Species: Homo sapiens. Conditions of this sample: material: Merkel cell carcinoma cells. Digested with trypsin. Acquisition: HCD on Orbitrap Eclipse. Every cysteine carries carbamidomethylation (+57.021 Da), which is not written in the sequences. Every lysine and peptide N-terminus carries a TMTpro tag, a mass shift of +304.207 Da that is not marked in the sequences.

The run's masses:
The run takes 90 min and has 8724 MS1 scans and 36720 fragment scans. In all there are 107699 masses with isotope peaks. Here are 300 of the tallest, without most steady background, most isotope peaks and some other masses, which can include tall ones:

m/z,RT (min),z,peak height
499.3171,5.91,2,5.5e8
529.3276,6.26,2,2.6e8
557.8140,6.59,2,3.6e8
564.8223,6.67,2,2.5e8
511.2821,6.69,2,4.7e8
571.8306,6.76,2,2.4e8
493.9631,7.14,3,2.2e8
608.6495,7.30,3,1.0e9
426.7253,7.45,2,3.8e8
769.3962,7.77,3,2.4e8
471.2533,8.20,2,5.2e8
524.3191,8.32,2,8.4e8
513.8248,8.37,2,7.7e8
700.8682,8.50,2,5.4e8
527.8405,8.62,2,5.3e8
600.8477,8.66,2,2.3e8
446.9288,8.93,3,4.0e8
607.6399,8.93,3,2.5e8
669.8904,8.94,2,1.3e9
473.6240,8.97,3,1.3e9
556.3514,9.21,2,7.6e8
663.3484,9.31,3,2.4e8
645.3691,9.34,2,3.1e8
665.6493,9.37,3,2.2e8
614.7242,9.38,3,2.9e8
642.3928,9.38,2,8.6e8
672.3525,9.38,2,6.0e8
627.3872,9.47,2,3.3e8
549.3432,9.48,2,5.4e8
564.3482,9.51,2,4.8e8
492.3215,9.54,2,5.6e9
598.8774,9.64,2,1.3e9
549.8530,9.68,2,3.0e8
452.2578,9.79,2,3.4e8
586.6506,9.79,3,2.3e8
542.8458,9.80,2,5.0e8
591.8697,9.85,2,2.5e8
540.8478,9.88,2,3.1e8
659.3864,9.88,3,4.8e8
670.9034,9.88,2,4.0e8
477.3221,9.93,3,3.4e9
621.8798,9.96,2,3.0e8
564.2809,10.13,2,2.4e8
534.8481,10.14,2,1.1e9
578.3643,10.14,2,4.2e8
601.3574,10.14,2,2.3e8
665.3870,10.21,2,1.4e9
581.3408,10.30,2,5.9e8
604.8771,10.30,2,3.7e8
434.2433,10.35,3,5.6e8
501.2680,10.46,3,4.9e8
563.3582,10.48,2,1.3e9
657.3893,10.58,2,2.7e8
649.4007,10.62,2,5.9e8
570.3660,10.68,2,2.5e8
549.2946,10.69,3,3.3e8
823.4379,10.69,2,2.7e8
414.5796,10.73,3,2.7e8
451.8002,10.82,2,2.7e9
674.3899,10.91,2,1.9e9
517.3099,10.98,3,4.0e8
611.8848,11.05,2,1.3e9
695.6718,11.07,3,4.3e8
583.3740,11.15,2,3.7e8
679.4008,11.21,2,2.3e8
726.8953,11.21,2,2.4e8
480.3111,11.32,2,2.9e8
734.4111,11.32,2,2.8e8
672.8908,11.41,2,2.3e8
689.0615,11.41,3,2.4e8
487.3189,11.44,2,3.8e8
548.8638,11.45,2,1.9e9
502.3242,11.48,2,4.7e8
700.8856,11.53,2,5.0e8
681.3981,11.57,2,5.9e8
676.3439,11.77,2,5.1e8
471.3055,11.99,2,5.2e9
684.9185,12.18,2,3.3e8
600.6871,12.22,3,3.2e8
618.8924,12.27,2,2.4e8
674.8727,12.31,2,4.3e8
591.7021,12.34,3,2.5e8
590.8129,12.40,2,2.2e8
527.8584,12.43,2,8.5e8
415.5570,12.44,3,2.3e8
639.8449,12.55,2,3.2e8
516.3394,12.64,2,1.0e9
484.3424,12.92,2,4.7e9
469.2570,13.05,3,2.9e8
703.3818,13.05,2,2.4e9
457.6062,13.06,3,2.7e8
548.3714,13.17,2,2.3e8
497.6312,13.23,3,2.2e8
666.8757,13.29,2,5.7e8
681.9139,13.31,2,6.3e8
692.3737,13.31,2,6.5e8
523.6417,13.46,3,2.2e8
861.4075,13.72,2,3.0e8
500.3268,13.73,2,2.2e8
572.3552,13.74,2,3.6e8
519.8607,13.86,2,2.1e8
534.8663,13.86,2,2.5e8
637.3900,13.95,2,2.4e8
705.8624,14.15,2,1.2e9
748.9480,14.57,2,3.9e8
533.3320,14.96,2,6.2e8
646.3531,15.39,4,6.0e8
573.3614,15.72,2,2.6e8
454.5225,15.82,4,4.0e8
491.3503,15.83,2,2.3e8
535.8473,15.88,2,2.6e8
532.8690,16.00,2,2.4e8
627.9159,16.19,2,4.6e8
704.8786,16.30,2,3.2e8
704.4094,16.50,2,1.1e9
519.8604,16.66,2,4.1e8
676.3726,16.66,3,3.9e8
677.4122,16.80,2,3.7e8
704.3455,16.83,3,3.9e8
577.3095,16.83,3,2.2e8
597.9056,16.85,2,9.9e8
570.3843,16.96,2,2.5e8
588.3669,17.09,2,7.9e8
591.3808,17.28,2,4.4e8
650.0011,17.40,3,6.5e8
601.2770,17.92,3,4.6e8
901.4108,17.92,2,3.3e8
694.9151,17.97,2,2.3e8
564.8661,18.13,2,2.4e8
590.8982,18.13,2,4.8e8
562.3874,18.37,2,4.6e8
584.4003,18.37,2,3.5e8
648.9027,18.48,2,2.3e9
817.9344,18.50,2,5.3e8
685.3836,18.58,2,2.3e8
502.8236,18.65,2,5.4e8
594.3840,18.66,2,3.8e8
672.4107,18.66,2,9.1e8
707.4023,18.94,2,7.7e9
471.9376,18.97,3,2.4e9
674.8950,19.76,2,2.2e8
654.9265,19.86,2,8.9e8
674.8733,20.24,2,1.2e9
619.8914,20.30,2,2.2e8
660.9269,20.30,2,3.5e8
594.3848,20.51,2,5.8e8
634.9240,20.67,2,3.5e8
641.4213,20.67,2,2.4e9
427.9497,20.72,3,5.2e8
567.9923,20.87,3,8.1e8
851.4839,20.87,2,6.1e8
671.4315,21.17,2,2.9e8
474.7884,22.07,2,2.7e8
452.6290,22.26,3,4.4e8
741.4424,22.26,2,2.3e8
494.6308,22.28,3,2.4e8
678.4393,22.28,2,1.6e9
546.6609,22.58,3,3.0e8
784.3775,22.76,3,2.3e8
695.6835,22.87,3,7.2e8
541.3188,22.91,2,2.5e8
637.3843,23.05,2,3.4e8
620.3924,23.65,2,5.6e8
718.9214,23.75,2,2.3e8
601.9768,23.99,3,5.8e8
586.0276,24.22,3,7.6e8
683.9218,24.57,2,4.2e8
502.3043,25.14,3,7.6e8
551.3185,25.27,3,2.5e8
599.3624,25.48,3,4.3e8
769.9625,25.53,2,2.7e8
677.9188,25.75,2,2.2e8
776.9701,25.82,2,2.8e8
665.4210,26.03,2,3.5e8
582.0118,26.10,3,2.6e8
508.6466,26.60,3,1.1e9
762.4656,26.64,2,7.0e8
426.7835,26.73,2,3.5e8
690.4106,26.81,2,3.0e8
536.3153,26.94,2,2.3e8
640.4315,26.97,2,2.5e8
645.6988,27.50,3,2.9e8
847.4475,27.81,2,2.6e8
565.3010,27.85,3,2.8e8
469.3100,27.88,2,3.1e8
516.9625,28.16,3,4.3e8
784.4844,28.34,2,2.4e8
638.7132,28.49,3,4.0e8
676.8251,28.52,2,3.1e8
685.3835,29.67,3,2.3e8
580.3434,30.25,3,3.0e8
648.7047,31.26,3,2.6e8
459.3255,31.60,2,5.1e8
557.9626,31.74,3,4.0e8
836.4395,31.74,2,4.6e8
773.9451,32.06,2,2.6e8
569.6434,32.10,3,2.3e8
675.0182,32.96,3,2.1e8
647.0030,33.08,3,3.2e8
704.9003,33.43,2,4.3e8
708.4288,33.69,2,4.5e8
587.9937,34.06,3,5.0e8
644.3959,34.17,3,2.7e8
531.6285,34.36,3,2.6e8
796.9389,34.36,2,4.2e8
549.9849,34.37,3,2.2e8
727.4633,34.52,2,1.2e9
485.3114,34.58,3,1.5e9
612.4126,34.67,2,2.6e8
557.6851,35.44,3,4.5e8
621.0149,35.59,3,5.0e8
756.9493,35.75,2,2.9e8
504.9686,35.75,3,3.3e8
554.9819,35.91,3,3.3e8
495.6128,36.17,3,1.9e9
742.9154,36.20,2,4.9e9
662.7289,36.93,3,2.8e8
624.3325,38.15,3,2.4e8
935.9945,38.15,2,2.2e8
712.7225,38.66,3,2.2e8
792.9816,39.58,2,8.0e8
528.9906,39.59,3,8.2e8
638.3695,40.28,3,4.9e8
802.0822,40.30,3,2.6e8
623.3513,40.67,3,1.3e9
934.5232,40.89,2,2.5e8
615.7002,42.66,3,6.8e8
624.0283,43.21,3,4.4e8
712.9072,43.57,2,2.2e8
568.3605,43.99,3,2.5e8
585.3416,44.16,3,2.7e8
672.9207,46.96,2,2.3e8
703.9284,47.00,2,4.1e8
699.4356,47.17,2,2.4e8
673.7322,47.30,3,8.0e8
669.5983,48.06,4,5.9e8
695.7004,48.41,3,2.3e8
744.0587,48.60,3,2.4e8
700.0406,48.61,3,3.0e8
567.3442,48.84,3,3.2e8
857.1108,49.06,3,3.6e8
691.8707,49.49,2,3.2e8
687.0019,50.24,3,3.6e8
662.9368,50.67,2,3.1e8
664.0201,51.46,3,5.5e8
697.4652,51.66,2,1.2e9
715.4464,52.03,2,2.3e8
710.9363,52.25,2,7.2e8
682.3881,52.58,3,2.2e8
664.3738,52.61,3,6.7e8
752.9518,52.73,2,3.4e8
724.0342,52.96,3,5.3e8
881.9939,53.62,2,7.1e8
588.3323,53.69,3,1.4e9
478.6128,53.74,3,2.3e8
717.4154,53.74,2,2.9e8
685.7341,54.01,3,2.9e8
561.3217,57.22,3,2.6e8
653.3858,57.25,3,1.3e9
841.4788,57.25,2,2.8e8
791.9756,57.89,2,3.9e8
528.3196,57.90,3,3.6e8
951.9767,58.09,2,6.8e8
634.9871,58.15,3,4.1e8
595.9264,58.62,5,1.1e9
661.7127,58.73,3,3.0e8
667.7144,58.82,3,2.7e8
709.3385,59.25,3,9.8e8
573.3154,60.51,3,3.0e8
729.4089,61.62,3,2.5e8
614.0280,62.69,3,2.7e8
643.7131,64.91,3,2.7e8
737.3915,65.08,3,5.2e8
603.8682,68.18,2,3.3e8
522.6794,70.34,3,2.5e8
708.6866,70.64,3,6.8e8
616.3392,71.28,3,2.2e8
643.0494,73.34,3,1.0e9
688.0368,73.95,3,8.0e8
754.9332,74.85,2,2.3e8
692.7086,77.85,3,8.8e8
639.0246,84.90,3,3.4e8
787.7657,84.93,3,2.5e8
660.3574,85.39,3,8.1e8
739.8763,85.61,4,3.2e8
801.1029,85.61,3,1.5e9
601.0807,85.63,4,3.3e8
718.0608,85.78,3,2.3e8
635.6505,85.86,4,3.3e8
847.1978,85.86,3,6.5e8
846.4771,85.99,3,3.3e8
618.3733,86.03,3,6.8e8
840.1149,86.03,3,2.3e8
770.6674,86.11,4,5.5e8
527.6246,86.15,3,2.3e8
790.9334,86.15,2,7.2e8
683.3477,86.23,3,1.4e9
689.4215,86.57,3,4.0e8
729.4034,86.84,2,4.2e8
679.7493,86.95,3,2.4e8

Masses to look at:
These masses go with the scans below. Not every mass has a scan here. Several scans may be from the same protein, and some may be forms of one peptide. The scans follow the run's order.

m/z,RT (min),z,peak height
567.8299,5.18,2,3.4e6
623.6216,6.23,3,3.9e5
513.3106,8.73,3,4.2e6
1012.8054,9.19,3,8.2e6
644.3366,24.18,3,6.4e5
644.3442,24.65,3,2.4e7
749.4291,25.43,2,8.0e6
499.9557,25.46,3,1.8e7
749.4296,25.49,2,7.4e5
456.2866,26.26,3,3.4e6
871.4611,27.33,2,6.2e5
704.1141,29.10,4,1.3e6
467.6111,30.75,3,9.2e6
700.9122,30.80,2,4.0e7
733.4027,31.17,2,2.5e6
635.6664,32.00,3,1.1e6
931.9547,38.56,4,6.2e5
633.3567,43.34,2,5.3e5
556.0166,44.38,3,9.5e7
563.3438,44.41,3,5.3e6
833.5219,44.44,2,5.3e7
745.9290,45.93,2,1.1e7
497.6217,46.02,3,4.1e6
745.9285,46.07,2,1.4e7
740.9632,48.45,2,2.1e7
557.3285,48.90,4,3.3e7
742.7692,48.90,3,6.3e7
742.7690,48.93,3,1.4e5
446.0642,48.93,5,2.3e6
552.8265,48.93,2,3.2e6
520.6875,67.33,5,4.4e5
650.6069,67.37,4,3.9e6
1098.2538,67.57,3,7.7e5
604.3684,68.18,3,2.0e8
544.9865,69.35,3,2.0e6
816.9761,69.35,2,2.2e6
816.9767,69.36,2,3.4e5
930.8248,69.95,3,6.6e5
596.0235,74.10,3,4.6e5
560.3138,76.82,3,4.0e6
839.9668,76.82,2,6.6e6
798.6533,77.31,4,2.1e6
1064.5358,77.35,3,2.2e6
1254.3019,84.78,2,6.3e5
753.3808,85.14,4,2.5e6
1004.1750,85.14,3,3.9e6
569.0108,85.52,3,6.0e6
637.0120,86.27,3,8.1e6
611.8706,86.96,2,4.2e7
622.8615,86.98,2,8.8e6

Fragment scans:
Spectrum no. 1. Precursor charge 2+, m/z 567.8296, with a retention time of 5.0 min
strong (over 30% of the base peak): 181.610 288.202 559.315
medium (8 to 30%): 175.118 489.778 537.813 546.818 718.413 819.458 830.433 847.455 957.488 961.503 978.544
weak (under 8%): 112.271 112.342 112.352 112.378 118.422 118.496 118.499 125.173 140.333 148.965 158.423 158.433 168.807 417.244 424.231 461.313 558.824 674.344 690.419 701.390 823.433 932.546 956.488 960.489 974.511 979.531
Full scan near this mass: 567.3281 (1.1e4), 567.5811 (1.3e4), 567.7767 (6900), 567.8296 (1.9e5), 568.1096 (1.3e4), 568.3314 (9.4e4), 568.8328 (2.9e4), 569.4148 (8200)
Assignments:
175.12,y(1)
288.20,y(2)
417.24,y(3)
674.34,y(6)
461.31,b(1)
718.41,b(4)
847.46,b(5)
424.23,b(5) 2+
701.39,b(4)-NH3
830.43,b(5)-NH3
690.42,a(4)
819.46,a(5)
558.82,precursor-H2O 2+
559.32,precursor-NH3 2+
Candidate: REGAEIR
ID confidence: medium
Source protein: Glutaminase liver isoform, mitochondrial (GLS2, Q9UI32) (or a close relative), if the peptide is right

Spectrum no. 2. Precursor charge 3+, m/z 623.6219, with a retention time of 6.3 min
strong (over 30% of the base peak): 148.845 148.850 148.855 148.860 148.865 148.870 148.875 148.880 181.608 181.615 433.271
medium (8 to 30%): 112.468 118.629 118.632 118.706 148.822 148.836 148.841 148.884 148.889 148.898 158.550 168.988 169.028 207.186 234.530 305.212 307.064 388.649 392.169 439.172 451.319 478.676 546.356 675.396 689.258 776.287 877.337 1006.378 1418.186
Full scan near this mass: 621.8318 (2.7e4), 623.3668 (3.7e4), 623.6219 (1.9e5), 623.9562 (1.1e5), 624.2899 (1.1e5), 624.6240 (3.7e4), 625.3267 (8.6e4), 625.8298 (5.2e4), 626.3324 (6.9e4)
Assignments:
392.17,y(3)
689.26,y(5)
776.29,y(6)
388.65,y(6) 2+
877.34,y(7)
439.17,y(7) 2+
1006.38,y(8)
433.27,b(1)
546.36,b(2)
675.40,b(3)
305.21,tag ion
Candidate: QIESTETSCHGCR
ID confidence: high
Source protein: E3 ubiquitin-protein ligase RNF114 (RNF114, Q9Y508)

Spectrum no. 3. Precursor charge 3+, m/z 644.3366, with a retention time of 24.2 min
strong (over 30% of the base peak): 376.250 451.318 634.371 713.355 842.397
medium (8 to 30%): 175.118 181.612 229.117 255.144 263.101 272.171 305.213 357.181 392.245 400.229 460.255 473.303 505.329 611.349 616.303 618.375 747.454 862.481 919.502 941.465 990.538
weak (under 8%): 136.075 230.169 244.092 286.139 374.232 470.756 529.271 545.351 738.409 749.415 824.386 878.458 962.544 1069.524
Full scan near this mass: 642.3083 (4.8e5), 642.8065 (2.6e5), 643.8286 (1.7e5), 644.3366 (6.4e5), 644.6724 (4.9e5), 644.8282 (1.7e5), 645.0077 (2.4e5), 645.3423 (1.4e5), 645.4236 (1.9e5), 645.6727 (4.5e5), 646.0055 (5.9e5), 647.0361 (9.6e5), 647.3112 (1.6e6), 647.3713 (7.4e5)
Assignments:
175.12,y(1)
272.17,y(2)
400.23,y(4)
529.27,y(5)
616.30,y(6)
713.36,y(7)
357.18,y(7) 2+
842.40,y(8)
941.47,y(9)
1069.52,y(11)
392.25,b(1)
505.33,b(2)
634.37,b(3)
747.45,b(4)
862.48,b(5)
919.50,b(6)
990.54,b(7)
255.14,y(2)-NH3
824.39,y(8)-H2O
962.54,a(7)
229.12,int(LN[Deamidated])
244.09,int(N[Deamidated]GA)
286.14,int(LN[Deamidated]G)
305.21,tag ion
Candidate: SLELN[Deamidated]GAVEPSEGAPR
ID confidence: high
Source protein: Striatin-4 (STRN4, Q9NRL3)

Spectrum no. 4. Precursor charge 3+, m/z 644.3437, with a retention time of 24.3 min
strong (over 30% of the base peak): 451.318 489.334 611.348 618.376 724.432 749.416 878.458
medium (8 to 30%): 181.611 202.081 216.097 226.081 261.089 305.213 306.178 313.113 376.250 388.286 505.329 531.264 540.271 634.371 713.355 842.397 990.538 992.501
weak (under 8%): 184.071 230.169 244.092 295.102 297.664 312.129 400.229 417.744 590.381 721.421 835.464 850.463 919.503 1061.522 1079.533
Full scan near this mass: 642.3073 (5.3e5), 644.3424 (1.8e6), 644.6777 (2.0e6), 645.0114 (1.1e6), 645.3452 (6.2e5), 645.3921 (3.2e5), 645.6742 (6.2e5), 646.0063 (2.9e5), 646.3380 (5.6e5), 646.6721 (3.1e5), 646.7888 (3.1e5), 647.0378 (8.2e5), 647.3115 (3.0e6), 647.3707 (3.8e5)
The same precursor as scan 3 and at about the same time. Recurring here: that scan's b(2), b(3), b(6), b(7), y(4), y(7) and y(8).
Assignments:
400.23,y(4)
713.36,y(7)
842.40,y(8)
505.33,b(2)
634.37,b(3)
919.50,b(6)
990.54,b(7)
305.21,tag ion
Candidate: SLELN[Deamidated]GAVEPSEGAPR
ID confidence: low
Alternative assignments: SLELNGAVEPSEGAPR at M+1 - very low
Source protein: Striatin-4 (STRN4, Q9NRL3), if the peptide is right

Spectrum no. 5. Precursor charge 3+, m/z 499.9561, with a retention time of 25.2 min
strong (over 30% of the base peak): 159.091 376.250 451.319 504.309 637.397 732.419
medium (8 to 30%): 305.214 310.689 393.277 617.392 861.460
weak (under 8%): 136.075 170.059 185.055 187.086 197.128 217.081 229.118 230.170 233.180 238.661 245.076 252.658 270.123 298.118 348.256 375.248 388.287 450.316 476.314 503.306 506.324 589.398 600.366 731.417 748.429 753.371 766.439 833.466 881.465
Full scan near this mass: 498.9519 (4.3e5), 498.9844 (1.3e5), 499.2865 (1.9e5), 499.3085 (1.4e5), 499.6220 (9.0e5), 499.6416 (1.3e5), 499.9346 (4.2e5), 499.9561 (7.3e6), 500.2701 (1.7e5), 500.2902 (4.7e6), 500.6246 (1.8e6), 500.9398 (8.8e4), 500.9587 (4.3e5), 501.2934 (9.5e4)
Assignments:
451.32,y(1)
637.40,y(2)
766.44,y(3)
881.47,y(4)
376.25,b(1)
504.31,b(2)
617.39,b(3)
732.42,b(4)
861.46,b(5)
310.69,y(2)-NH3 2+
748.43,y(3)-H2O
600.37,b(3)-NH3
348.26,a(1)
476.31,a(2)
589.40,a(3)
833.47,a(5)
217.08,int(DE-CO)
229.12,int(LD)
245.08,int(DE)
159.09,immonium W
305.21,tag ion
Candidate: AQLDEWK
ID confidence: high
Source protein: RNA-binding protein 25 (RBM25, P49756)

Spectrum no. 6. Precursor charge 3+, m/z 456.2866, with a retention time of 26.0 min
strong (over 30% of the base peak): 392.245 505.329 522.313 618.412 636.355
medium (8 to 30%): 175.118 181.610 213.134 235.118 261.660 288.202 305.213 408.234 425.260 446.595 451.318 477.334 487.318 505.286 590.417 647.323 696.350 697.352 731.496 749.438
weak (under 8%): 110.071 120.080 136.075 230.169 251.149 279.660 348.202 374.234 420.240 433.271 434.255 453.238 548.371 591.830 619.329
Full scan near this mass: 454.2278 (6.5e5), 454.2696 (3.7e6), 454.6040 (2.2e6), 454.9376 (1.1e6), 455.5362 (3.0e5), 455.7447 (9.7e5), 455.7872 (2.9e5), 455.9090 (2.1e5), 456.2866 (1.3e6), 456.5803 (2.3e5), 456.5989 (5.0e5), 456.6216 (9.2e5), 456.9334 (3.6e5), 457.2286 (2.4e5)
Assignments:
175.12,y(1)
288.20,y(2)
425.26,y(3)
213.13,y(3) 2+
522.31,y(4)
261.66,y(4) 2+
636.36,y(5)
749.44,y(6)
392.25,b(1)
505.33,b(2)
618.41,b(3)
731.50,b(4)
408.23,y(3)-NH3
505.29,y(4)-NH3
619.33,y(5)-NH3
487.32,b(2)-H2O
477.33,a(2)
590.42,a(3)
235.12,int(PH)
251.15,int(HL)
348.20,int(PHL)
110.07,immonium H
305.21,tag ion
Candidate: SLLLNPHLR
ID confidence: high
Source protein: Zinc finger HIT domain-containing protein 3 (ZNHIT3, Q15649)

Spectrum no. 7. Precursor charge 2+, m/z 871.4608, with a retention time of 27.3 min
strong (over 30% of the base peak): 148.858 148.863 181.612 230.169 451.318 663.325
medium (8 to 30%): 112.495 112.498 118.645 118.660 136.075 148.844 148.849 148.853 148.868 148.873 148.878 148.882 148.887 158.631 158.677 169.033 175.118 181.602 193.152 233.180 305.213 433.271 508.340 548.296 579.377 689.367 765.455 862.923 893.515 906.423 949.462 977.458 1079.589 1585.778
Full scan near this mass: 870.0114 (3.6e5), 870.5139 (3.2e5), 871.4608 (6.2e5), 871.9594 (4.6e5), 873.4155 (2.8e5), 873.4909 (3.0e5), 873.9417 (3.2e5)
Assignments:
451.32,y(1)
579.38,y(2)
765.46,y(3)
893.52,y(5)
1079.59,y(6)
433.27,b(1)
548.30,b(2)
663.33,b(3)
906.42,b(5)
977.46,b(6)
949.46,a(6)
305.21,tag ion
Candidate: QDDWGAWQK
ID confidence: high
Source protein: Alpha-enolase (ENO1, P06733)

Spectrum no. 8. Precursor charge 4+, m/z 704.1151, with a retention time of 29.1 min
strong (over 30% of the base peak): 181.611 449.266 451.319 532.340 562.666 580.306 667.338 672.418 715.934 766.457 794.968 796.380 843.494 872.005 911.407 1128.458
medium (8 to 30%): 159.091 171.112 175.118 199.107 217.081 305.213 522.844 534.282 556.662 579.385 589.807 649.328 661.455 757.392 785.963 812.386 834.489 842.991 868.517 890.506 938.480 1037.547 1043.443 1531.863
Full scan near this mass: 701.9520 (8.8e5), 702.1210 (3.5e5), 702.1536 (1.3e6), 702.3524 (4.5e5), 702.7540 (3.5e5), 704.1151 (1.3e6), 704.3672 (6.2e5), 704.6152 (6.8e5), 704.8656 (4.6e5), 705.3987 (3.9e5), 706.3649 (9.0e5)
Assignments:
451.32,y(1)
661.46,y(3)
522.84,y(7) 2+
579.39,y(8) 2+
672.42,y(10) 2+
715.93,y(11) 2+
766.46,y(12) 2+
794.97,y(13) 2+
843.49,y(14) 2+
562.67,y(14) 3+
872.01,y(15) 2+
449.27,b(2)
580.31,b(3)
667.34,b(4)
796.38,b(5)
911.41,b(6)
1128.46,b(8)
785.96,y(13)-H2O 2+
834.49,y(14)-H2O 2+
649.33,b(4)-H2O
938.48,precursor 3+
171.11,int(LG)
217.08,int(SE)
305.21,tag ion
Candidate: GSMSEDCGPGTSGELGGLRPIK
ID confidence: high
Source protein: General transcription factor II-I repeat domain-containing protein 1 (GTF2IRD1, Q9UHL9)

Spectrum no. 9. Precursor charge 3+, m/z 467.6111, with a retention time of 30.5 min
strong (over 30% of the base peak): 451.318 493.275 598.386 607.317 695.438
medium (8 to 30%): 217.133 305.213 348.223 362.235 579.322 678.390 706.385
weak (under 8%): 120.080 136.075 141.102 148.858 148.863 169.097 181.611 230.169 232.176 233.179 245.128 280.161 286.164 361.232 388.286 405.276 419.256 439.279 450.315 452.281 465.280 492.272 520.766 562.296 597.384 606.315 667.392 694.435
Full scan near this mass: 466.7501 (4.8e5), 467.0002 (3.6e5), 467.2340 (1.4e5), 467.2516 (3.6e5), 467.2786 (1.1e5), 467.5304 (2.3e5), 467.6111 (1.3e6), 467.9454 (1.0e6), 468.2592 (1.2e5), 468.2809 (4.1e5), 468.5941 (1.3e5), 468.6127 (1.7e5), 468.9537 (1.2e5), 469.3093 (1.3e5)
Assignments:
451.32,y(1)
598.39,y(2)
695.44,y(3)
348.22,y(3) 2+
362.24,b(1)
493.28,b(2)
607.32,b(3)
706.39,b(4)
465.28,a(2)
579.32,a(3)
678.39,a(4)
217.13,int(PF-CO)
245.13,int(PF)
120.08,immonium F
305.21,tag ion
Candidate: GMNVPFK
ID confidence: fairly high
Source protein: Ragulator complex protein LAMTOR4 (LAMTOR4, Q0VGL1)

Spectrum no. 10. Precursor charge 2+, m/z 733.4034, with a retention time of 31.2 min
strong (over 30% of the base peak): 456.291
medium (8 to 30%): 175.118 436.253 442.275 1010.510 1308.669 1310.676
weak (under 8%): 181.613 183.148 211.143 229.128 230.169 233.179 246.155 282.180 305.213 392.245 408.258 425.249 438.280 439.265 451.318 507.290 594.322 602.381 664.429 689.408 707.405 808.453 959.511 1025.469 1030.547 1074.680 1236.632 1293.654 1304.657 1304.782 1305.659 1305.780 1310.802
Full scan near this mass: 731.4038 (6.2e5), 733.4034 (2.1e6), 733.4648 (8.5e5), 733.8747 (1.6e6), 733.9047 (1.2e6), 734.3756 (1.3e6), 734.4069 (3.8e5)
Assignments:
175.12,y(1)
246.16,y(2)
456.29,y(4)
959.51,y(9)
1030.55,y(10)
436.25,b(1)
507.29,b(2)
594.32,b(3)
707.41,b(4)
808.45,b(5)
1010.51,b(7)
229.13,y(2)-NH3
438.28,y(4)-H2O
439.27,y(4)-NH3
408.26,a(1)
183.15,int(PL-CO)
211.14,int(PL)
282.18,int(PLA)
305.21,tag ion
Candidate: MASLTSDPLAR
ID confidence: high
Source protein: Arginine-glutamic acid dipeptide repeats protein (RERE, Q9P2R6)

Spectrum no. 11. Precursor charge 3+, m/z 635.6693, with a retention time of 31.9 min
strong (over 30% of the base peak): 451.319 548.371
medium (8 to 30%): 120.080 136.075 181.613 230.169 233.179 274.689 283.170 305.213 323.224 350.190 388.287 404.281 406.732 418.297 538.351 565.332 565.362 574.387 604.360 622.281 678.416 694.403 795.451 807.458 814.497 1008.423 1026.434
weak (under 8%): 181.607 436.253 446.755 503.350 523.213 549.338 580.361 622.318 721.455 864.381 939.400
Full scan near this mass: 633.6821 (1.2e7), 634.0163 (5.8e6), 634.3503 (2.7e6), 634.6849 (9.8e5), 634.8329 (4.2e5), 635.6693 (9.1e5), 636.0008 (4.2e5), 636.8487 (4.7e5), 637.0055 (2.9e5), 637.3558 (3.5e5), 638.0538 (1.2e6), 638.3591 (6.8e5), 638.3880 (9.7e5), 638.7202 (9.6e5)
Assignments:
451.32,y(1)
565.36,y(2)
694.40,y(3)
795.45,y(4)
418.30,b(1)
565.33,b(2)
678.42,b(3)
807.46,b(4)
305.21,tag ion
Candidate: LM[Oxidation]IEMDGTENK
ID confidence: high
Source protein: Alpha-enolase (ENO1, P06733)

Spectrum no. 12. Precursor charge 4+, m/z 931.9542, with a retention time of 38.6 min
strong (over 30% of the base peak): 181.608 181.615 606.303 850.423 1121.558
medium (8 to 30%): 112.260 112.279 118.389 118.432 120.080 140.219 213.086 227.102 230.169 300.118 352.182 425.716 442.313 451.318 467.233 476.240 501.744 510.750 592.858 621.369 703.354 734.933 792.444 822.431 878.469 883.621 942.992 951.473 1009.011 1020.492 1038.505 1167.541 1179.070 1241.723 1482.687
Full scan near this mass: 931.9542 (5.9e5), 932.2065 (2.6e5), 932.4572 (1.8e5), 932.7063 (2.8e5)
Assignments:
451.32,y(1)
883.62,y(2)
442.31,y(2) 2+
592.86,y(5) 2+
1241.72,y(6)
621.37,y(6) 2+
734.93,y(8) 2+
792.44,y(9) 2+
878.47,y(11) 2+
942.99,y(12) 2+
1121.56,y(15) 2+
1179.07,y(16) 2+
606.30,b(3)
703.35,b(4)
850.42,b(5)
951.47,b(6)
1038.51,b(7)
1167.54,b(8)
1482.69,b(11)
1020.49,b(7)-H2O
822.43,a(5)
213.09,int(DP)
227.10,int(PE)
120.08,immonium F
Candidate: GEDPFTSETVDPEMEGDDNLGGEDKK at M+1
ID confidence: high
Source protein: A-kinase anchor protein 8 (AKAP8, O43823)

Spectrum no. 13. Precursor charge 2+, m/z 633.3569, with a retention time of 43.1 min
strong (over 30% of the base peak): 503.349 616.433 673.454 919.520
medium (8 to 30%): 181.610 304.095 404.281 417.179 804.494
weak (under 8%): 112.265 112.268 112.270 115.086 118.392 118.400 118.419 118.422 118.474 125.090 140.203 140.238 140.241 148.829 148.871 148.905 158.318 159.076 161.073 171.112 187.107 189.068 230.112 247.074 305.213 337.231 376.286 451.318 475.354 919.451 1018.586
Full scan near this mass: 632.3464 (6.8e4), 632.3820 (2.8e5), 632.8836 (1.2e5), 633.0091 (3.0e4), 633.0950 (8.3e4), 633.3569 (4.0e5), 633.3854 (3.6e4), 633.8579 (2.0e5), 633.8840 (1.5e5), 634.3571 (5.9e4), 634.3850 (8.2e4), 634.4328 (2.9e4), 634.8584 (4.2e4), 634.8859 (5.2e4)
Assignments:
404.28,b(1)
503.35,b(2)
616.43,b(3)
673.45,b(4)
804.49,b(5)
919.52,b(6)
1018.59,b(7)
159.08,y(2)-H2O
230.11,y(3)-H2O
376.29,a(1)
475.35,a(2)
161.07,int(GM-CO)
171.11,int(IG)
189.07,int(GM)
247.07,int(MD)
304.10,int(GMD)
417.18,int(IGMD)
305.21,tag ion
Candidate: VVIGMDVAAS
ID confidence: high
Source protein: Alpha-enolase (ENO1, P06733) (or a close relative)

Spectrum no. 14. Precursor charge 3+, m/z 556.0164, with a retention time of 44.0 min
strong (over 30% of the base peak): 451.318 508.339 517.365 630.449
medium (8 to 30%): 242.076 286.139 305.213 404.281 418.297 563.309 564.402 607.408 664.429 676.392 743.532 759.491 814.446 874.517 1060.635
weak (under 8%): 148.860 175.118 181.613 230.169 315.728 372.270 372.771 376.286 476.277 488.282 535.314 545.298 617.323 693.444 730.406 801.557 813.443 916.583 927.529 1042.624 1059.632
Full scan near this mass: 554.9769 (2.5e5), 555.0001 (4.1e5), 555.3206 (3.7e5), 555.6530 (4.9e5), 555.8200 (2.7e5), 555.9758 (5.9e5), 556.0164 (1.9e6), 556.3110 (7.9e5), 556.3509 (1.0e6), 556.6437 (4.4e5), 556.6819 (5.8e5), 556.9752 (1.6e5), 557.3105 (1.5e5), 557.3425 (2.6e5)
Assignments:
451.32,y(1)
508.34,y(2)
607.41,y(3)
664.43,y(4)
404.28,b(1)
517.37,b(2)
630.45,b(3)
743.53,b(4)
1059.63,b(8)
376.29,a(1)
286.14,int(LGD)
305.21,tag ion
Candidate: VIILGDSGVGK
ID confidence: high
Source protein: Ras-related protein Rab-7a (RAB7A, P51149)

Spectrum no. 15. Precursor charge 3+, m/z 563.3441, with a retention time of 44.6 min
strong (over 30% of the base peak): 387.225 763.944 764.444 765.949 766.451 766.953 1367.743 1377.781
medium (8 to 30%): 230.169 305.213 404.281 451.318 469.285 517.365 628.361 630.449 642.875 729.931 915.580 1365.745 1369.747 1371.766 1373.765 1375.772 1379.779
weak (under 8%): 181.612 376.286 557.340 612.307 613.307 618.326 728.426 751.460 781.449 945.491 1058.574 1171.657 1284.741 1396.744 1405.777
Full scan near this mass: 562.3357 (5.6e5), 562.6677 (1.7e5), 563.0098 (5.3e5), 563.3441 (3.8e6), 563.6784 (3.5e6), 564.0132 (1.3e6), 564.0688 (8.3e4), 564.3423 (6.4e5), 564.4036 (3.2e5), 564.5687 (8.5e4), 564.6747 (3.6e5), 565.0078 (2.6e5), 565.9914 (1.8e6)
Assignments:
451.32,y(1)
751.46,y(5)
945.49,y(7)
1058.57,y(8)
1171.66,y(9)
1284.74,y(10)
642.88,y(10) 2+
404.28,b(1)
517.37,b(2)
630.45,b(3)
376.29,a(1)
557.34,precursor-H2O 3+
305.21,tag ion
Candidate: VIILGDSGVGK, carrying a sodium ion in place of a proton (+21.982 Da) at an undetermined site
ID confidence: low
Source protein: Ras-related protein Rab-7a (RAB7A, P51149), if the peptide is right

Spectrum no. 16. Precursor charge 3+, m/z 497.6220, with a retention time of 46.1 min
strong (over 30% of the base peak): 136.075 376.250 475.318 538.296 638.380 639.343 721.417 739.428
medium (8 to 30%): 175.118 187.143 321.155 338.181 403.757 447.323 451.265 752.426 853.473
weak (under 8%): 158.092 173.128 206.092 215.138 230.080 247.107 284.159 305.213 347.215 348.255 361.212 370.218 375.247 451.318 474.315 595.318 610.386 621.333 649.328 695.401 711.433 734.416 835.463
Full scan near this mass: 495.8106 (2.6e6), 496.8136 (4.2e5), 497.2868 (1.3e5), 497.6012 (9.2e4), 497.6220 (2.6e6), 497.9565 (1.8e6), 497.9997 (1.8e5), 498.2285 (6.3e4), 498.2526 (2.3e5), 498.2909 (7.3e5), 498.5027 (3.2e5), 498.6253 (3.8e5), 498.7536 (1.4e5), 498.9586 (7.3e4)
Assignments:
175.12,y(1)
338.18,y(2)
451.27,y(3)
538.30,y(4)
639.34,y(5)
752.43,y(6)
853.47,y(7)
376.25,b(1)
475.32,b(2)
638.38,b(3)
739.43,b(4)
158.09,y(1)-NH3
321.16,y(2)-NH3
621.33,y(5)-H2O
734.42,y(6)-H2O
835.46,y(7)-H2O
721.42,b(4)-H2O
348.26,a(1)
447.32,a(2)
610.39,a(3)
711.43,a(4)
187.14,int(TL-CO)
215.14,int(TL)
136.08,immonium Y
305.21,tag ion
Candidate: AVYTLTSLYR
ID confidence: high
Source protein: Diablo IAP-binding mitochondrial protein (DIABLO, Q9NR28)

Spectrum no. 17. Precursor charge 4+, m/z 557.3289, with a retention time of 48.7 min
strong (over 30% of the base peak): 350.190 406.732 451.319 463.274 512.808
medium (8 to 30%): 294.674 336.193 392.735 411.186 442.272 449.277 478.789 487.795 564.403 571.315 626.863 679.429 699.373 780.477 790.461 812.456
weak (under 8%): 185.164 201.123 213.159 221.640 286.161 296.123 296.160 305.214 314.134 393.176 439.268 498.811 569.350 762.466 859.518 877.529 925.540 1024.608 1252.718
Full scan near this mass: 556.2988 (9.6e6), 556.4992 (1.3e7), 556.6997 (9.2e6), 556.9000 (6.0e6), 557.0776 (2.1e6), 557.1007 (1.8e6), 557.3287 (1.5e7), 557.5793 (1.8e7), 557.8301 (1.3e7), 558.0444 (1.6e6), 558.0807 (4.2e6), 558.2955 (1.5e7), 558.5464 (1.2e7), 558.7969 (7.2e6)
Assignments:
451.32,y(1)
564.40,y(2)
679.43,y(3)
780.48,y(4)
877.53,y(5)
439.27,y(5) 2+
487.80,y(6) 2+
442.27,b(1)
221.64,b(1) 2+
571.32,b(2)
286.16,b(2) 2+
699.37,b(3)
350.19,b(3) 2+
812.46,b(4)
406.73,b(4) 2+
925.54,b(5)
463.27,b(5) 2+
1024.61,b(6)
512.81,b(6) 2+
569.35,b(7) 2+
1252.72,b(8)
626.86,b(8) 2+
762.47,y(4)-H2O
859.52,y(5)-H2O
478.79,y(6)-H2O 2+
185.16,int(LV-CO)
213.16,int(LV)
296.12,int(PTD-H2O)
296.16,int(PPT)
314.13,int(PTD)
411.19,int(DPPT)
305.21,tag ion
Candidate: HEQILVLDPPTDLK
ID confidence: high
Source protein: Vesicle-associated membrane protein-associated protein A (VAPA, Q9P0L0)

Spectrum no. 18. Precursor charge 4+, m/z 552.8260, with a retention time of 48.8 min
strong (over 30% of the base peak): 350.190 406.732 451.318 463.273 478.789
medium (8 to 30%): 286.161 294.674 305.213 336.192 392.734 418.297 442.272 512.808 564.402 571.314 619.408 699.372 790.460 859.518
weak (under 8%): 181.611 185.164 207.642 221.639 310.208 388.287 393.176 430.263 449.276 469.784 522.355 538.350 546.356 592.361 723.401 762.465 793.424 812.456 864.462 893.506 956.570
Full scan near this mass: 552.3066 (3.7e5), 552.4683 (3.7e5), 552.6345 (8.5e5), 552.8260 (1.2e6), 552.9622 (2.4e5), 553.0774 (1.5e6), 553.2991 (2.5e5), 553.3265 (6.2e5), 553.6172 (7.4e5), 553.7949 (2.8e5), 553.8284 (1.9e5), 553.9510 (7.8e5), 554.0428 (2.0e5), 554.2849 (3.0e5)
Compared with scan 17, this peptide measures about 18.01 Da lighter. The peaks in common include that scan's b(3), b(3) 2+, b(4), b(4) 2+, b(5) 2+, b(6) 2+, y(1) and y(2). Shifted by that mass, divided by the ion's charge: scan 17's y(4) to 762.47, y(5) to 859.52, y(5) 2+ to 430.26, y(6) 2+ to 478.79.
Assignments:
451.32,y(1)
564.40,y(2)
762.47,y(4)
859.52,y(5)
430.26,y(5) 2+
956.57,y(6)
478.79,y(6) 2+
442.27,b(1)
221.64,b(1) 2+
571.31,b(2)
286.16,b(2) 2+
699.37,b(3)
350.19,b(3) 2+
812.46,b(4)
406.73,b(4) 2+
463.27,b(5) 2+
512.81,b(6) 2+
469.78,y(6)-H2O 2+
393.18,int(DPPT[Dehydrated])
305.21,tag ion
Candidate: HEQILVLDPPT[Dehydrated]DLK
ID confidence: medium
Alternative assignments: HEQILVLDPPTD[Dehydrated]LK - very low
Source protein: Vesicle-associated membrane protein-associated protein A (VAPA, Q9P0L0)

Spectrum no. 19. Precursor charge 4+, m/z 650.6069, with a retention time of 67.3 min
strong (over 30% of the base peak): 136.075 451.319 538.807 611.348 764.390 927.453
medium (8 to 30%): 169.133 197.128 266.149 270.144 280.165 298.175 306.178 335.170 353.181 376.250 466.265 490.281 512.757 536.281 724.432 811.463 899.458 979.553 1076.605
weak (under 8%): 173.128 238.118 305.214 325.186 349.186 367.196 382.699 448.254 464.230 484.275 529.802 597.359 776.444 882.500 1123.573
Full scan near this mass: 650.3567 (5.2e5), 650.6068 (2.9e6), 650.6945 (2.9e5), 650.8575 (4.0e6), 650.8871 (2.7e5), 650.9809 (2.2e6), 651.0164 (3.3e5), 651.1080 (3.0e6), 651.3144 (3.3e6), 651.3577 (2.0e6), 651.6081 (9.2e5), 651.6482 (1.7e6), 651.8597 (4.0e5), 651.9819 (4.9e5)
Assignments:
451.32,y(1)
611.35,y(2)
306.18,y(2) 2+
724.43,y(3)
811.46,y(4)
882.50,y(5)
979.55,y(6)
490.28,y(6) 2+
1076.61,y(7)
538.81,y(7) 2+
376.25,b(1)
536.28,b(2)
764.39,b(4)
927.45,b(5)
1123.57,b(7)
529.80,y(7)-H2O 2+
899.46,a(5)
169.13,int(PV-CO)
197.13,int(PV)
266.15,int(PPA)
280.17,int(PVT-H2O)
298.18,int(PVT)
353.18,int(PPAS)
466.27,int(PPASL)
484.28,int(PVTSV)
597.36,int(PVTSVL)
136.08,immonium Y
305.21,tag ion
Candidate: ACLDYPVTSVLPPASLCK
ID confidence: high
Source protein: Pituitary tumor-transforming gene 1 protein-interacting protein (PTTG1IP, P53801)

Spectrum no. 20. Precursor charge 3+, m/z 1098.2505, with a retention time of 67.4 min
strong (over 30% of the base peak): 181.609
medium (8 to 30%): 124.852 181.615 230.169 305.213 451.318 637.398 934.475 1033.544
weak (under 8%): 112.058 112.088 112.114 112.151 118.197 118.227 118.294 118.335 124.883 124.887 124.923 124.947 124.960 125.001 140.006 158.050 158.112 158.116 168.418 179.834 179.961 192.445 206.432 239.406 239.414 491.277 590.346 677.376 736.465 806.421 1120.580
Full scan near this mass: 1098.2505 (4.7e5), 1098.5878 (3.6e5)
Assignments:
451.32,y(1)
637.40,y(2)
736.47,y(3)
491.28,b(2)
590.35,b(3)
677.38,b(4)
806.42,b(5)
934.48,b(6)
1033.54,b(7)
1120.58,b(8)
305.21,tag ion
Candidate: ADVSEQVSNGPVESVTLENSPLVWK
ID confidence: fairly high
Source protein: Striatin-4 (STRN4, Q9NRL3)

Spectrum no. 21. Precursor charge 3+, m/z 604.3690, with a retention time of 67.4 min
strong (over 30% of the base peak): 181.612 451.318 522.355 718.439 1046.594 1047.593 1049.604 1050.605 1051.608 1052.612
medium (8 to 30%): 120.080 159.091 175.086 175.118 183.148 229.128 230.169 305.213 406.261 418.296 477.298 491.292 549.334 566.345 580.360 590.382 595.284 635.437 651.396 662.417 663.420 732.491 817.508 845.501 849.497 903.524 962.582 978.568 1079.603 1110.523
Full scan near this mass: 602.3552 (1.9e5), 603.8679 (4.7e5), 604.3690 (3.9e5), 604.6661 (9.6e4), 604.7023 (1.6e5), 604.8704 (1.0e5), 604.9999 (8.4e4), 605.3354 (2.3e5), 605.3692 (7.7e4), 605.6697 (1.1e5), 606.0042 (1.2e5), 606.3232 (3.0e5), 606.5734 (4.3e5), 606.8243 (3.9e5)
Assignments:
451.32,y(1)
522.36,y(2)
635.44,y(3)
732.49,y(4)
406.26,b(1)
477.30,b(2)
590.38,b(3)
718.44,b(4)
817.51,b(5)
1079.60,b(7)
1051.61,a(7)
120.08,immonium F
305.21,tag ion
Candidate: TALQVFDPLAK
ID confidence: high
Source protein: Synaptojanin-2 (SYNJ2, O15056)

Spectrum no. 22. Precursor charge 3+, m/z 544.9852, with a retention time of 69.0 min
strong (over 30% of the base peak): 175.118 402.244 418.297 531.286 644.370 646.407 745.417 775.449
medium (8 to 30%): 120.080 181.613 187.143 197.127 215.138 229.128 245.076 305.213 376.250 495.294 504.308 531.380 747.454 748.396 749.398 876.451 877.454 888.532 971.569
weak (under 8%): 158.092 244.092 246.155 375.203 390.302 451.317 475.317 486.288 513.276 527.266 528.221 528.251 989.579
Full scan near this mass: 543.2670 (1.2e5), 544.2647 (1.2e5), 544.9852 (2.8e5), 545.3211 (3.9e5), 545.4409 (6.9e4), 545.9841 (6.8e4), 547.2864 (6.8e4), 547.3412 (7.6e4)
Assignments:
175.12,y(1)
246.16,y(2)
402.24,y(4)
531.29,y(5)
644.37,y(6)
745.42,y(7)
418.30,b(1)
531.38,b(2)
646.41,b(3)
775.45,b(4)
888.53,b(5)
989.58,b(6)
158.09,y(1)-NH3
229.13,y(2)-NH3
513.28,y(5)-H2O
971.57,b(6)-H2O
390.30,a(1)
747.45,a(4)
187.14,int(LT-CO)
197.13,int(LT-H2O)
215.14,int(LT)
245.08,int(DE)
305.21,tag ion
Candidate: LLDELTLEGVAR
ID confidence: high
Source protein: NAD-dependent protein deacetylase sirtuin-2 (SIRT2, Q8IXJ6)

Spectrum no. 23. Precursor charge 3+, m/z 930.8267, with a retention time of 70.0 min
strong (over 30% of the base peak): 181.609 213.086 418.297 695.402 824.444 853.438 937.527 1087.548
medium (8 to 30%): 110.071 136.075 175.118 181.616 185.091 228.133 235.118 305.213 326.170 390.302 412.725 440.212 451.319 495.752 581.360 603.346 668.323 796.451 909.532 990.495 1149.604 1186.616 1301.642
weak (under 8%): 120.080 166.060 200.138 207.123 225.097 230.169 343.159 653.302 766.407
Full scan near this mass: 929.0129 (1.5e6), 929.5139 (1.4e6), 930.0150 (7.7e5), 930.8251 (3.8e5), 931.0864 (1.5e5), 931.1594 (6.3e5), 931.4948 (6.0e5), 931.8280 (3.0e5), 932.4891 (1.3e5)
Assignments:
175.12,y(1)
603.35,y(5)
766.41,y(6)
853.44,y(7)
990.50,y(8)
495.75,y(8) 2+
1087.55,y(9)
1186.62,y(10)
1301.64,y(11)
418.30,b(1)
581.36,b(2)
695.40,b(3)
824.44,b(4)
937.53,b(5)
1149.60,b(7)
390.30,a(1)
796.45,a(4)
909.53,a(5)
185.09,int(PD-CO)
200.14,int(IN-CO)
207.12,int(PH-CO)
213.09,int(PD)
225.10,int(HS)
228.13,int(IN)
235.12,int(PH)
326.17,int(IPD)
343.16,int(DIN)
440.21,int(PDIN)
668.32,int(PDINLD)
110.07,immonium H
136.08,immonium Y
305.21,tag ion
Candidate: IYNEIPDINLDVPHSYSVLER
ID confidence: high
Source protein: Programmed cell death protein 4 (PDCD4, Q53EL6)

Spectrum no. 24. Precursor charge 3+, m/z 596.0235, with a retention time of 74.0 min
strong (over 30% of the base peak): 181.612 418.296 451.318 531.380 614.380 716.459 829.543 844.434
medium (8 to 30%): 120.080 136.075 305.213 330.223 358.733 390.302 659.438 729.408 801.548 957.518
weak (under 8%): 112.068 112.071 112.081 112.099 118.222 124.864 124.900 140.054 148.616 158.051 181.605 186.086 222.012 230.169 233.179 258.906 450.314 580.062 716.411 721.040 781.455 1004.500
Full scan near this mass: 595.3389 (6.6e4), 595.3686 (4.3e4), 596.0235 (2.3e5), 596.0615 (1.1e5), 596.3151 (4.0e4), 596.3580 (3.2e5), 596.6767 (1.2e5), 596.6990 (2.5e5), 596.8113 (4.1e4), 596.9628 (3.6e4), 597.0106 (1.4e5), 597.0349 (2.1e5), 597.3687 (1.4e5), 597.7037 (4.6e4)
Assignments:
451.32,y(1)
614.38,y(2)
729.41,y(3)
844.43,y(4)
957.52,y(5)
418.30,b(1)
531.38,b(2)
659.44,b(3)
716.46,b(4)
829.54,b(5)
390.30,a(1)
801.55,a(5)
186.09,int(QG)
136.08,immonium Y
305.21,tag ion
Candidate: LLQGLIDDYK
ID confidence: high
Source protein: Zinc finger CCCH domain-containing protein 3 (ZC3H3, Q8IXZ2)

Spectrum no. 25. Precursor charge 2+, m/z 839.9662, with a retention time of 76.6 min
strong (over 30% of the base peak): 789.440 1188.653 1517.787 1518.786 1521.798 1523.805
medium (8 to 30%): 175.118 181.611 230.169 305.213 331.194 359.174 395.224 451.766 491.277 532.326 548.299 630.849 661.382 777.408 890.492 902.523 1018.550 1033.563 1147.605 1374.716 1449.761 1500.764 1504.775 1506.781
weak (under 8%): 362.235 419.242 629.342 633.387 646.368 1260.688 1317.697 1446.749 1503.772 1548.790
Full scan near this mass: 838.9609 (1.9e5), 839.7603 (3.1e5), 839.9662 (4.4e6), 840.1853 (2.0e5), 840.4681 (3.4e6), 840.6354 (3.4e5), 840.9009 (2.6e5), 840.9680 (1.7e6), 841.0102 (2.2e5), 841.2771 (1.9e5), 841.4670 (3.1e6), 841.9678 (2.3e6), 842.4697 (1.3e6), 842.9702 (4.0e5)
Assignments:
175.12,y(1)
419.24,y(3)
532.33,y(4)
646.37,y(5)
777.41,y(6)
890.49,y(7)
1018.55,y(8)
1188.65,y(10)
1317.70,y(11)
362.24,b(1)
491.28,b(2)
548.30,b(3)
661.38,b(4)
789.44,b(5)
902.52,b(6)
1033.56,b(7)
1147.61,b(8)
1260.69,b(9)
629.34,y(5)-NH3
633.39,a(4)
359.17,int(LMN)
305.21,tag ion
Candidate: GEGLQLMNLMLR
ID confidence: high
Source protein: Beta-catenin-like protein 1 (CTNNBL1, Q8WYA6)

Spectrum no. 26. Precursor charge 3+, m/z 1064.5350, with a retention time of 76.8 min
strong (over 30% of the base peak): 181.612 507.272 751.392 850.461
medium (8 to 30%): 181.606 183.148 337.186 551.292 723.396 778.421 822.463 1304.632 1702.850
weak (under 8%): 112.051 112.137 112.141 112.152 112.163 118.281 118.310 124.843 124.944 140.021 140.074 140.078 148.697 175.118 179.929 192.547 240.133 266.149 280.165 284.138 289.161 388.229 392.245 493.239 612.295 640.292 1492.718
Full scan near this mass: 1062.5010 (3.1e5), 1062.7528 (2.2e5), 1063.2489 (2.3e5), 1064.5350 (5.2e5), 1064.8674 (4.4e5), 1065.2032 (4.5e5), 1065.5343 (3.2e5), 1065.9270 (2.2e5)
Assignments:
175.12,y(1)
289.16,y(3)
388.23,y(4)
551.29,y(5)
778.42,y(7)
1304.63,y(11)
1492.72,y(13)
1702.85,y(15)
392.25,b(1)
507.27,b(2)
751.39,b(4)
850.46,b(5)
723.40,a(4)
822.46,a(5)
240.13,int(PAA)
266.15,int(PPA)
337.19,int(PPAA)
Candidate: SDPFVPPAASSEPLSTPWNELNYVGGR
ID confidence: fairly high
Source protein: A-kinase anchor protein 8 (AKAP8, O43823)

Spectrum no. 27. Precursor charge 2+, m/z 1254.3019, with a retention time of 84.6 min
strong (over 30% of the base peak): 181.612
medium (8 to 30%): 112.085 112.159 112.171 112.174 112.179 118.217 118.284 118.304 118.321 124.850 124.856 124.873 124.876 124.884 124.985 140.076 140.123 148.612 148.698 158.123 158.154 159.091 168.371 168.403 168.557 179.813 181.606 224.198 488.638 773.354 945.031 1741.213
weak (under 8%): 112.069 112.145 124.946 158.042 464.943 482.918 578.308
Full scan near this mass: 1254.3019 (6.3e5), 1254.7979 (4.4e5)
Assignments: nothing assigned
Candidate: unknown

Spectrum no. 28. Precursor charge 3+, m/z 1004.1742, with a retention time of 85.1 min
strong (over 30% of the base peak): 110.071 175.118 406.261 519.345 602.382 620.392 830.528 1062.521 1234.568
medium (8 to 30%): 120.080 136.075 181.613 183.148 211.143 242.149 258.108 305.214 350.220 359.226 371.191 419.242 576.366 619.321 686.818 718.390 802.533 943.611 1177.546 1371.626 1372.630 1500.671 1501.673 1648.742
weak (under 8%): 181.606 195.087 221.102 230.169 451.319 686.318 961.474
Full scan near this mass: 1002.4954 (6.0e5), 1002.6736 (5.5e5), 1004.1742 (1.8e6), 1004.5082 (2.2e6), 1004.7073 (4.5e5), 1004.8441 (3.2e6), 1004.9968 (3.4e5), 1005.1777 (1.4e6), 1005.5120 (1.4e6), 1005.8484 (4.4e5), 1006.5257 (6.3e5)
Assignments:
175.12,y(1)
419.24,y(3)
619.32,y(5)
718.39,y(6)
961.47,y(8)
1062.52,y(9)
1177.55,y(10)
1234.57,y(11)
1371.63,y(12)
686.32,y(12) 2+
1500.67,y(13)
406.26,b(1)
519.35,b(2)
620.39,b(3)
830.53,b(5)
943.61,b(6)
602.38,b(3)-H2O
802.53,a(5)
183.15,int(PI-CO)
195.09,int(HG)
211.14,int(PI)
242.15,int(IQ)
258.11,int(QE)
371.19,int(IQE)
110.07,immonium H
120.08,immonium F
136.08,immonium Y
305.21,tag ion
686.82,y(12) 2+ 13C
1372.63,y(12) 13C
1501.67,y(13) 13C
Candidate: TLTPIIQEYFEHGDTNEVAEMLR
ID confidence: high
Source protein: Programmed cell death protein 4 (PDCD4, Q53EL6)

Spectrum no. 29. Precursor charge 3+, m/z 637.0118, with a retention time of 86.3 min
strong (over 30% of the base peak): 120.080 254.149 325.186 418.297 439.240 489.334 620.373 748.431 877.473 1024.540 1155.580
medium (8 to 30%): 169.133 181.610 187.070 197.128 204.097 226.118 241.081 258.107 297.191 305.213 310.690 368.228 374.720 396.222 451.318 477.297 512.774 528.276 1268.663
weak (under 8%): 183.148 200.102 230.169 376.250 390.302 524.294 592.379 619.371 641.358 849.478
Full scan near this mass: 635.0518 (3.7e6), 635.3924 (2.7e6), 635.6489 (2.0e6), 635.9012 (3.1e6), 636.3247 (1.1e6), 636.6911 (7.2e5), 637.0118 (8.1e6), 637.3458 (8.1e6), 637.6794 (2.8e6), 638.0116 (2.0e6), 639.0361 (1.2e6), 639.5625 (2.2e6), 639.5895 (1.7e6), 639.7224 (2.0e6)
Assignments:
204.10,y(2)
528.28,y(6)
641.36,y(7)
418.30,b(1)
489.33,b(2)
620.37,b(3)
748.43,b(4)
877.47,b(5)
1024.54,b(6)
1155.58,b(7)
1268.66,b(8)
187.07,y(2)-NH3
258.11,y(3)-NH3
390.30,a(1)
592.38,a(3)
849.48,a(5)
169.13,int(PV-CO)
197.13,int(PV)
200.10,int(GAA)
254.15,int(PVG)
325.19,int(PVGA)
396.22,int(PVGAA)
120.08,immonium F
305.21,tag ion
Candidate: LAMQEFMILPVGAAN
ID confidence: high
Source protein: Alpha-enolase (ENO1, P06733)

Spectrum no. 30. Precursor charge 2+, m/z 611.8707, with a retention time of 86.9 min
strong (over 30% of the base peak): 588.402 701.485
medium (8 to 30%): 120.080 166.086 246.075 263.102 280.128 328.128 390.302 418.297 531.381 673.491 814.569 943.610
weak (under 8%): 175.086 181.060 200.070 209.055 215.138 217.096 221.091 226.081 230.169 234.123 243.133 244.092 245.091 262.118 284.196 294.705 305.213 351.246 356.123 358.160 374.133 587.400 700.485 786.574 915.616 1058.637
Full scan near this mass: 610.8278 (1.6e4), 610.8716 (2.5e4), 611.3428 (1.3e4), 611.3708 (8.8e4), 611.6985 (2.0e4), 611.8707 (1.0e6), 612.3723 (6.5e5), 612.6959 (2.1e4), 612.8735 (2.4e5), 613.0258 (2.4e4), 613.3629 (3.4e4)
Assignments:
166.09,y(1)
280.13,y(2)
418.30,b(1)
531.38,b(2)
588.40,b(3)
701.49,b(4)
814.57,b(5)
943.61,b(6)
262.12,y(2)-H2O
263.10,y(2)-NH3
390.30,a(1)
673.49,a(4)
786.57,a(5)
915.62,a(6)
215.14,int(LE-CO)
226.08,int(EN-H2O)
243.13,int(LE)
244.09,int(EN)
284.20,int(LGL)
120.08,immonium F
305.21,tag ion
Candidate: ILGLLENF
ID confidence: high
Source protein: Beta-catenin-like protein 1 (CTNNBL1, Q8WYA6)

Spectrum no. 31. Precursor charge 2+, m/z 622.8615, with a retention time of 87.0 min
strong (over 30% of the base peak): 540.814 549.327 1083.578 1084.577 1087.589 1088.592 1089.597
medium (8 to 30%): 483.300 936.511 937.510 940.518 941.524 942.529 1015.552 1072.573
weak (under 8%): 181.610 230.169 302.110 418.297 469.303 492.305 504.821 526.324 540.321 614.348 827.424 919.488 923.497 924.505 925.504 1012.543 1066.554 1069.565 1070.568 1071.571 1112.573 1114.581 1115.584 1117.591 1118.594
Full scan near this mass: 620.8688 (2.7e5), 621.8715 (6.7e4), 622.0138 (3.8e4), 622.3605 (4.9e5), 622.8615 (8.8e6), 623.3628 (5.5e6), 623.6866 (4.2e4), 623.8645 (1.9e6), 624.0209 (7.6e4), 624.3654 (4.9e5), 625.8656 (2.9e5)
Assignments: nothing assigned
Candidate: not identified

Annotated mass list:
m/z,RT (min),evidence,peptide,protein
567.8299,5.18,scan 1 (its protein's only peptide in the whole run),REGAEIR (uncertain),"GLS2 (or a close relative), if the peptide is right (rests on one peptide)"
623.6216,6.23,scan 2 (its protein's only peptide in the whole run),QIESTETSCHGCR,RNF114 (rests on one peptide)
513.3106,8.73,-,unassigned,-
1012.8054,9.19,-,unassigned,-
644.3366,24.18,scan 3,SLELN[Deamidated]GAVEPSEGAPR,STRN4
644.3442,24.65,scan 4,SLELN[Deamidated]GAVEPSEGAPR (uncertain),"STRN4, if the peptide is right"
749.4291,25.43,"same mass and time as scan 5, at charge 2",AQLDEWK,RBM25
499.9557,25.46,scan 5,AQLDEWK,RBM25
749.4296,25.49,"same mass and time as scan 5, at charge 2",AQLDEWK,RBM25
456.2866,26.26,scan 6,SLLLNPHLR,ZNHIT3
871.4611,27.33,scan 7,QDDWGAWQK,ENO1
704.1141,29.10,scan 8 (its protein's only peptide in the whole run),GSMSEDCGPGTSGELGGLRPIK,GTF2IRD1 (rests on one peptide)
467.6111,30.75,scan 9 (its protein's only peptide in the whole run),GMNVPFK,LAMTOR4 (rests on one peptide)
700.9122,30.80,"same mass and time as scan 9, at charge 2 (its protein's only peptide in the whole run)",GMNVPFK,LAMTOR4 (rests on one peptide)
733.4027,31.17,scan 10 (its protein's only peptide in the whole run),MASLTSDPLAR,RERE (rests on one peptide)
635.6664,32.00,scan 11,LM[Oxidation]IEMDGTENK,ENO1
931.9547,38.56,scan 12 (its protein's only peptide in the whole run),GEDPFTSETVDPEMEGDDNLGGEDKK at M+1,AKAP8 (rests on one peptide)
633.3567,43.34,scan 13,VVIGMDVAAS,ENO1 (or a close relative)
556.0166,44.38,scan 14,VIILGDSGVGK,RAB7A
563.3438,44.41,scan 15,VIILGDSGVGK + a sodium ion in place of a proton (+21.982 Da) (site open) (only a guess),"RAB7A, if the peptide is right"
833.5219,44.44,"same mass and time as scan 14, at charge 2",VIILGDSGVGK,RAB7A
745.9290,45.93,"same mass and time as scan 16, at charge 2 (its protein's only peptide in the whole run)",AVYTLTSLYR,DIABLO (rests on one peptide)
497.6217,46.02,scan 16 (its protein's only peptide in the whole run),AVYTLTSLYR,DIABLO (rests on one peptide)
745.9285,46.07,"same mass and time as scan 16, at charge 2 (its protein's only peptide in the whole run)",AVYTLTSLYR,DIABLO (rests on one peptide)
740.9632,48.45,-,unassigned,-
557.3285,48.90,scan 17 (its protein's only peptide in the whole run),HEQILVLDPPTDLK,VAPA (rests on one peptide)
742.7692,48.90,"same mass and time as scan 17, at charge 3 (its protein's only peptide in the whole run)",HEQILVLDPPTDLK,VAPA (rests on one peptide)
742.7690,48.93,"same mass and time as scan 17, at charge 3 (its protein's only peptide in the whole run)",HEQILVLDPPTDLK,VAPA (rests on one peptide)
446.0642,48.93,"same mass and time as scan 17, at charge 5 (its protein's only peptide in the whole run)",HEQILVLDPPTDLK,VAPA (rests on one peptide)
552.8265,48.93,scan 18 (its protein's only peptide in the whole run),HEQILVLDPPT[Dehydrated]DLK (site uncertain),VAPA (rests on one peptide)
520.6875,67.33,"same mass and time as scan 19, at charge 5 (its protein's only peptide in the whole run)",ACLDYPVTSVLPPASLCK,PTTG1IP (rests on one peptide)
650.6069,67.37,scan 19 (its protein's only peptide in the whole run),ACLDYPVTSVLPPASLCK,PTTG1IP (rests on one peptide)
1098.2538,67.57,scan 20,ADVSEQVSNGPVESVTLENSPLVWK,STRN4
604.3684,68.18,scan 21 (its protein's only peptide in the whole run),TALQVFDPLAK,SYNJ2 (rests on one peptide)
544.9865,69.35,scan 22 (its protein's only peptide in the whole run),LLDELTLEGVAR,SIRT2 (rests on one peptide)
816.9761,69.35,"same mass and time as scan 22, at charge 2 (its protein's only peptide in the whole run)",LLDELTLEGVAR,SIRT2 (rests on one peptide)
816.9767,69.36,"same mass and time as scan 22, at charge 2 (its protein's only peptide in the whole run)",LLDELTLEGVAR,SIRT2 (rests on one peptide)
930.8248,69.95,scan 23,IYNEIPDINLDVPHSYSVLER,PDCD4
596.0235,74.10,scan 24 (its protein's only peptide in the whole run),LLQGLIDDYK,ZC3H3 (rests on one peptide)
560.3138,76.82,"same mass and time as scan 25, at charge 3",GEGLQLMNLMLR,CTNNBL1
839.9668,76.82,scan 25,GEGLQLMNLMLR,CTNNBL1
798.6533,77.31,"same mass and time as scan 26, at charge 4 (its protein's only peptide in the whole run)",SDPFVPPAASSEPLSTPWNELNYVGGR,AKAP8 (rests on one peptide)
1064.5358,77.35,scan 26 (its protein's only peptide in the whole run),SDPFVPPAASSEPLSTPWNELNYVGGR,AKAP8 (rests on one peptide)
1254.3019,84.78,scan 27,unassigned,-
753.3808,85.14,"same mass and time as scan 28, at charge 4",TLTPIIQEYFEHGDTNEVAEMLR,PDCD4
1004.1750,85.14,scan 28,TLTPIIQEYFEHGDTNEVAEMLR,PDCD4
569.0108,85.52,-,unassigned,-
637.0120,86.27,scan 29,LAMQEFMILPVGAAN,ENO1
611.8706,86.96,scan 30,ILGLLENF,CTNNBL1
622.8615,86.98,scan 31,unassigned,-

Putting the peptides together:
- Scans 3 and 20: 2 peptides of Striatin-4 (STRN4, Q9NRL3). These scans cover residues 148-172 and 206-221 of its 753 residues. Scan 4 may belong here too.
- Scans 7, 11, 13 and 29: 4 peptides of Alpha-enolase (ENO1, P06733). These scans cover residues 93-103, 163-177, 240-249 and 298-306 of its 434 residues. 1 of the peptides could also come from a close relative.
- Scans 12 and 26: 2 peptides of A-kinase anchor protein 8 (AKAP8, O43823). These scans cover residues 207-233 and 542-567 of its 692 residues.
- Scans 23 and 28: 2 peptides of Programmed cell death protein 4 (PDCD4, Q53EL6). These scans cover residues 167-189 and 408-428 of its 469 residues.
- Scans 25 and 30: 2 peptides of Beta-catenin-like protein 1 (CTNNBL1, Q8WYA6). These scans cover residues 333-344 and 556-563 of its 563 residues.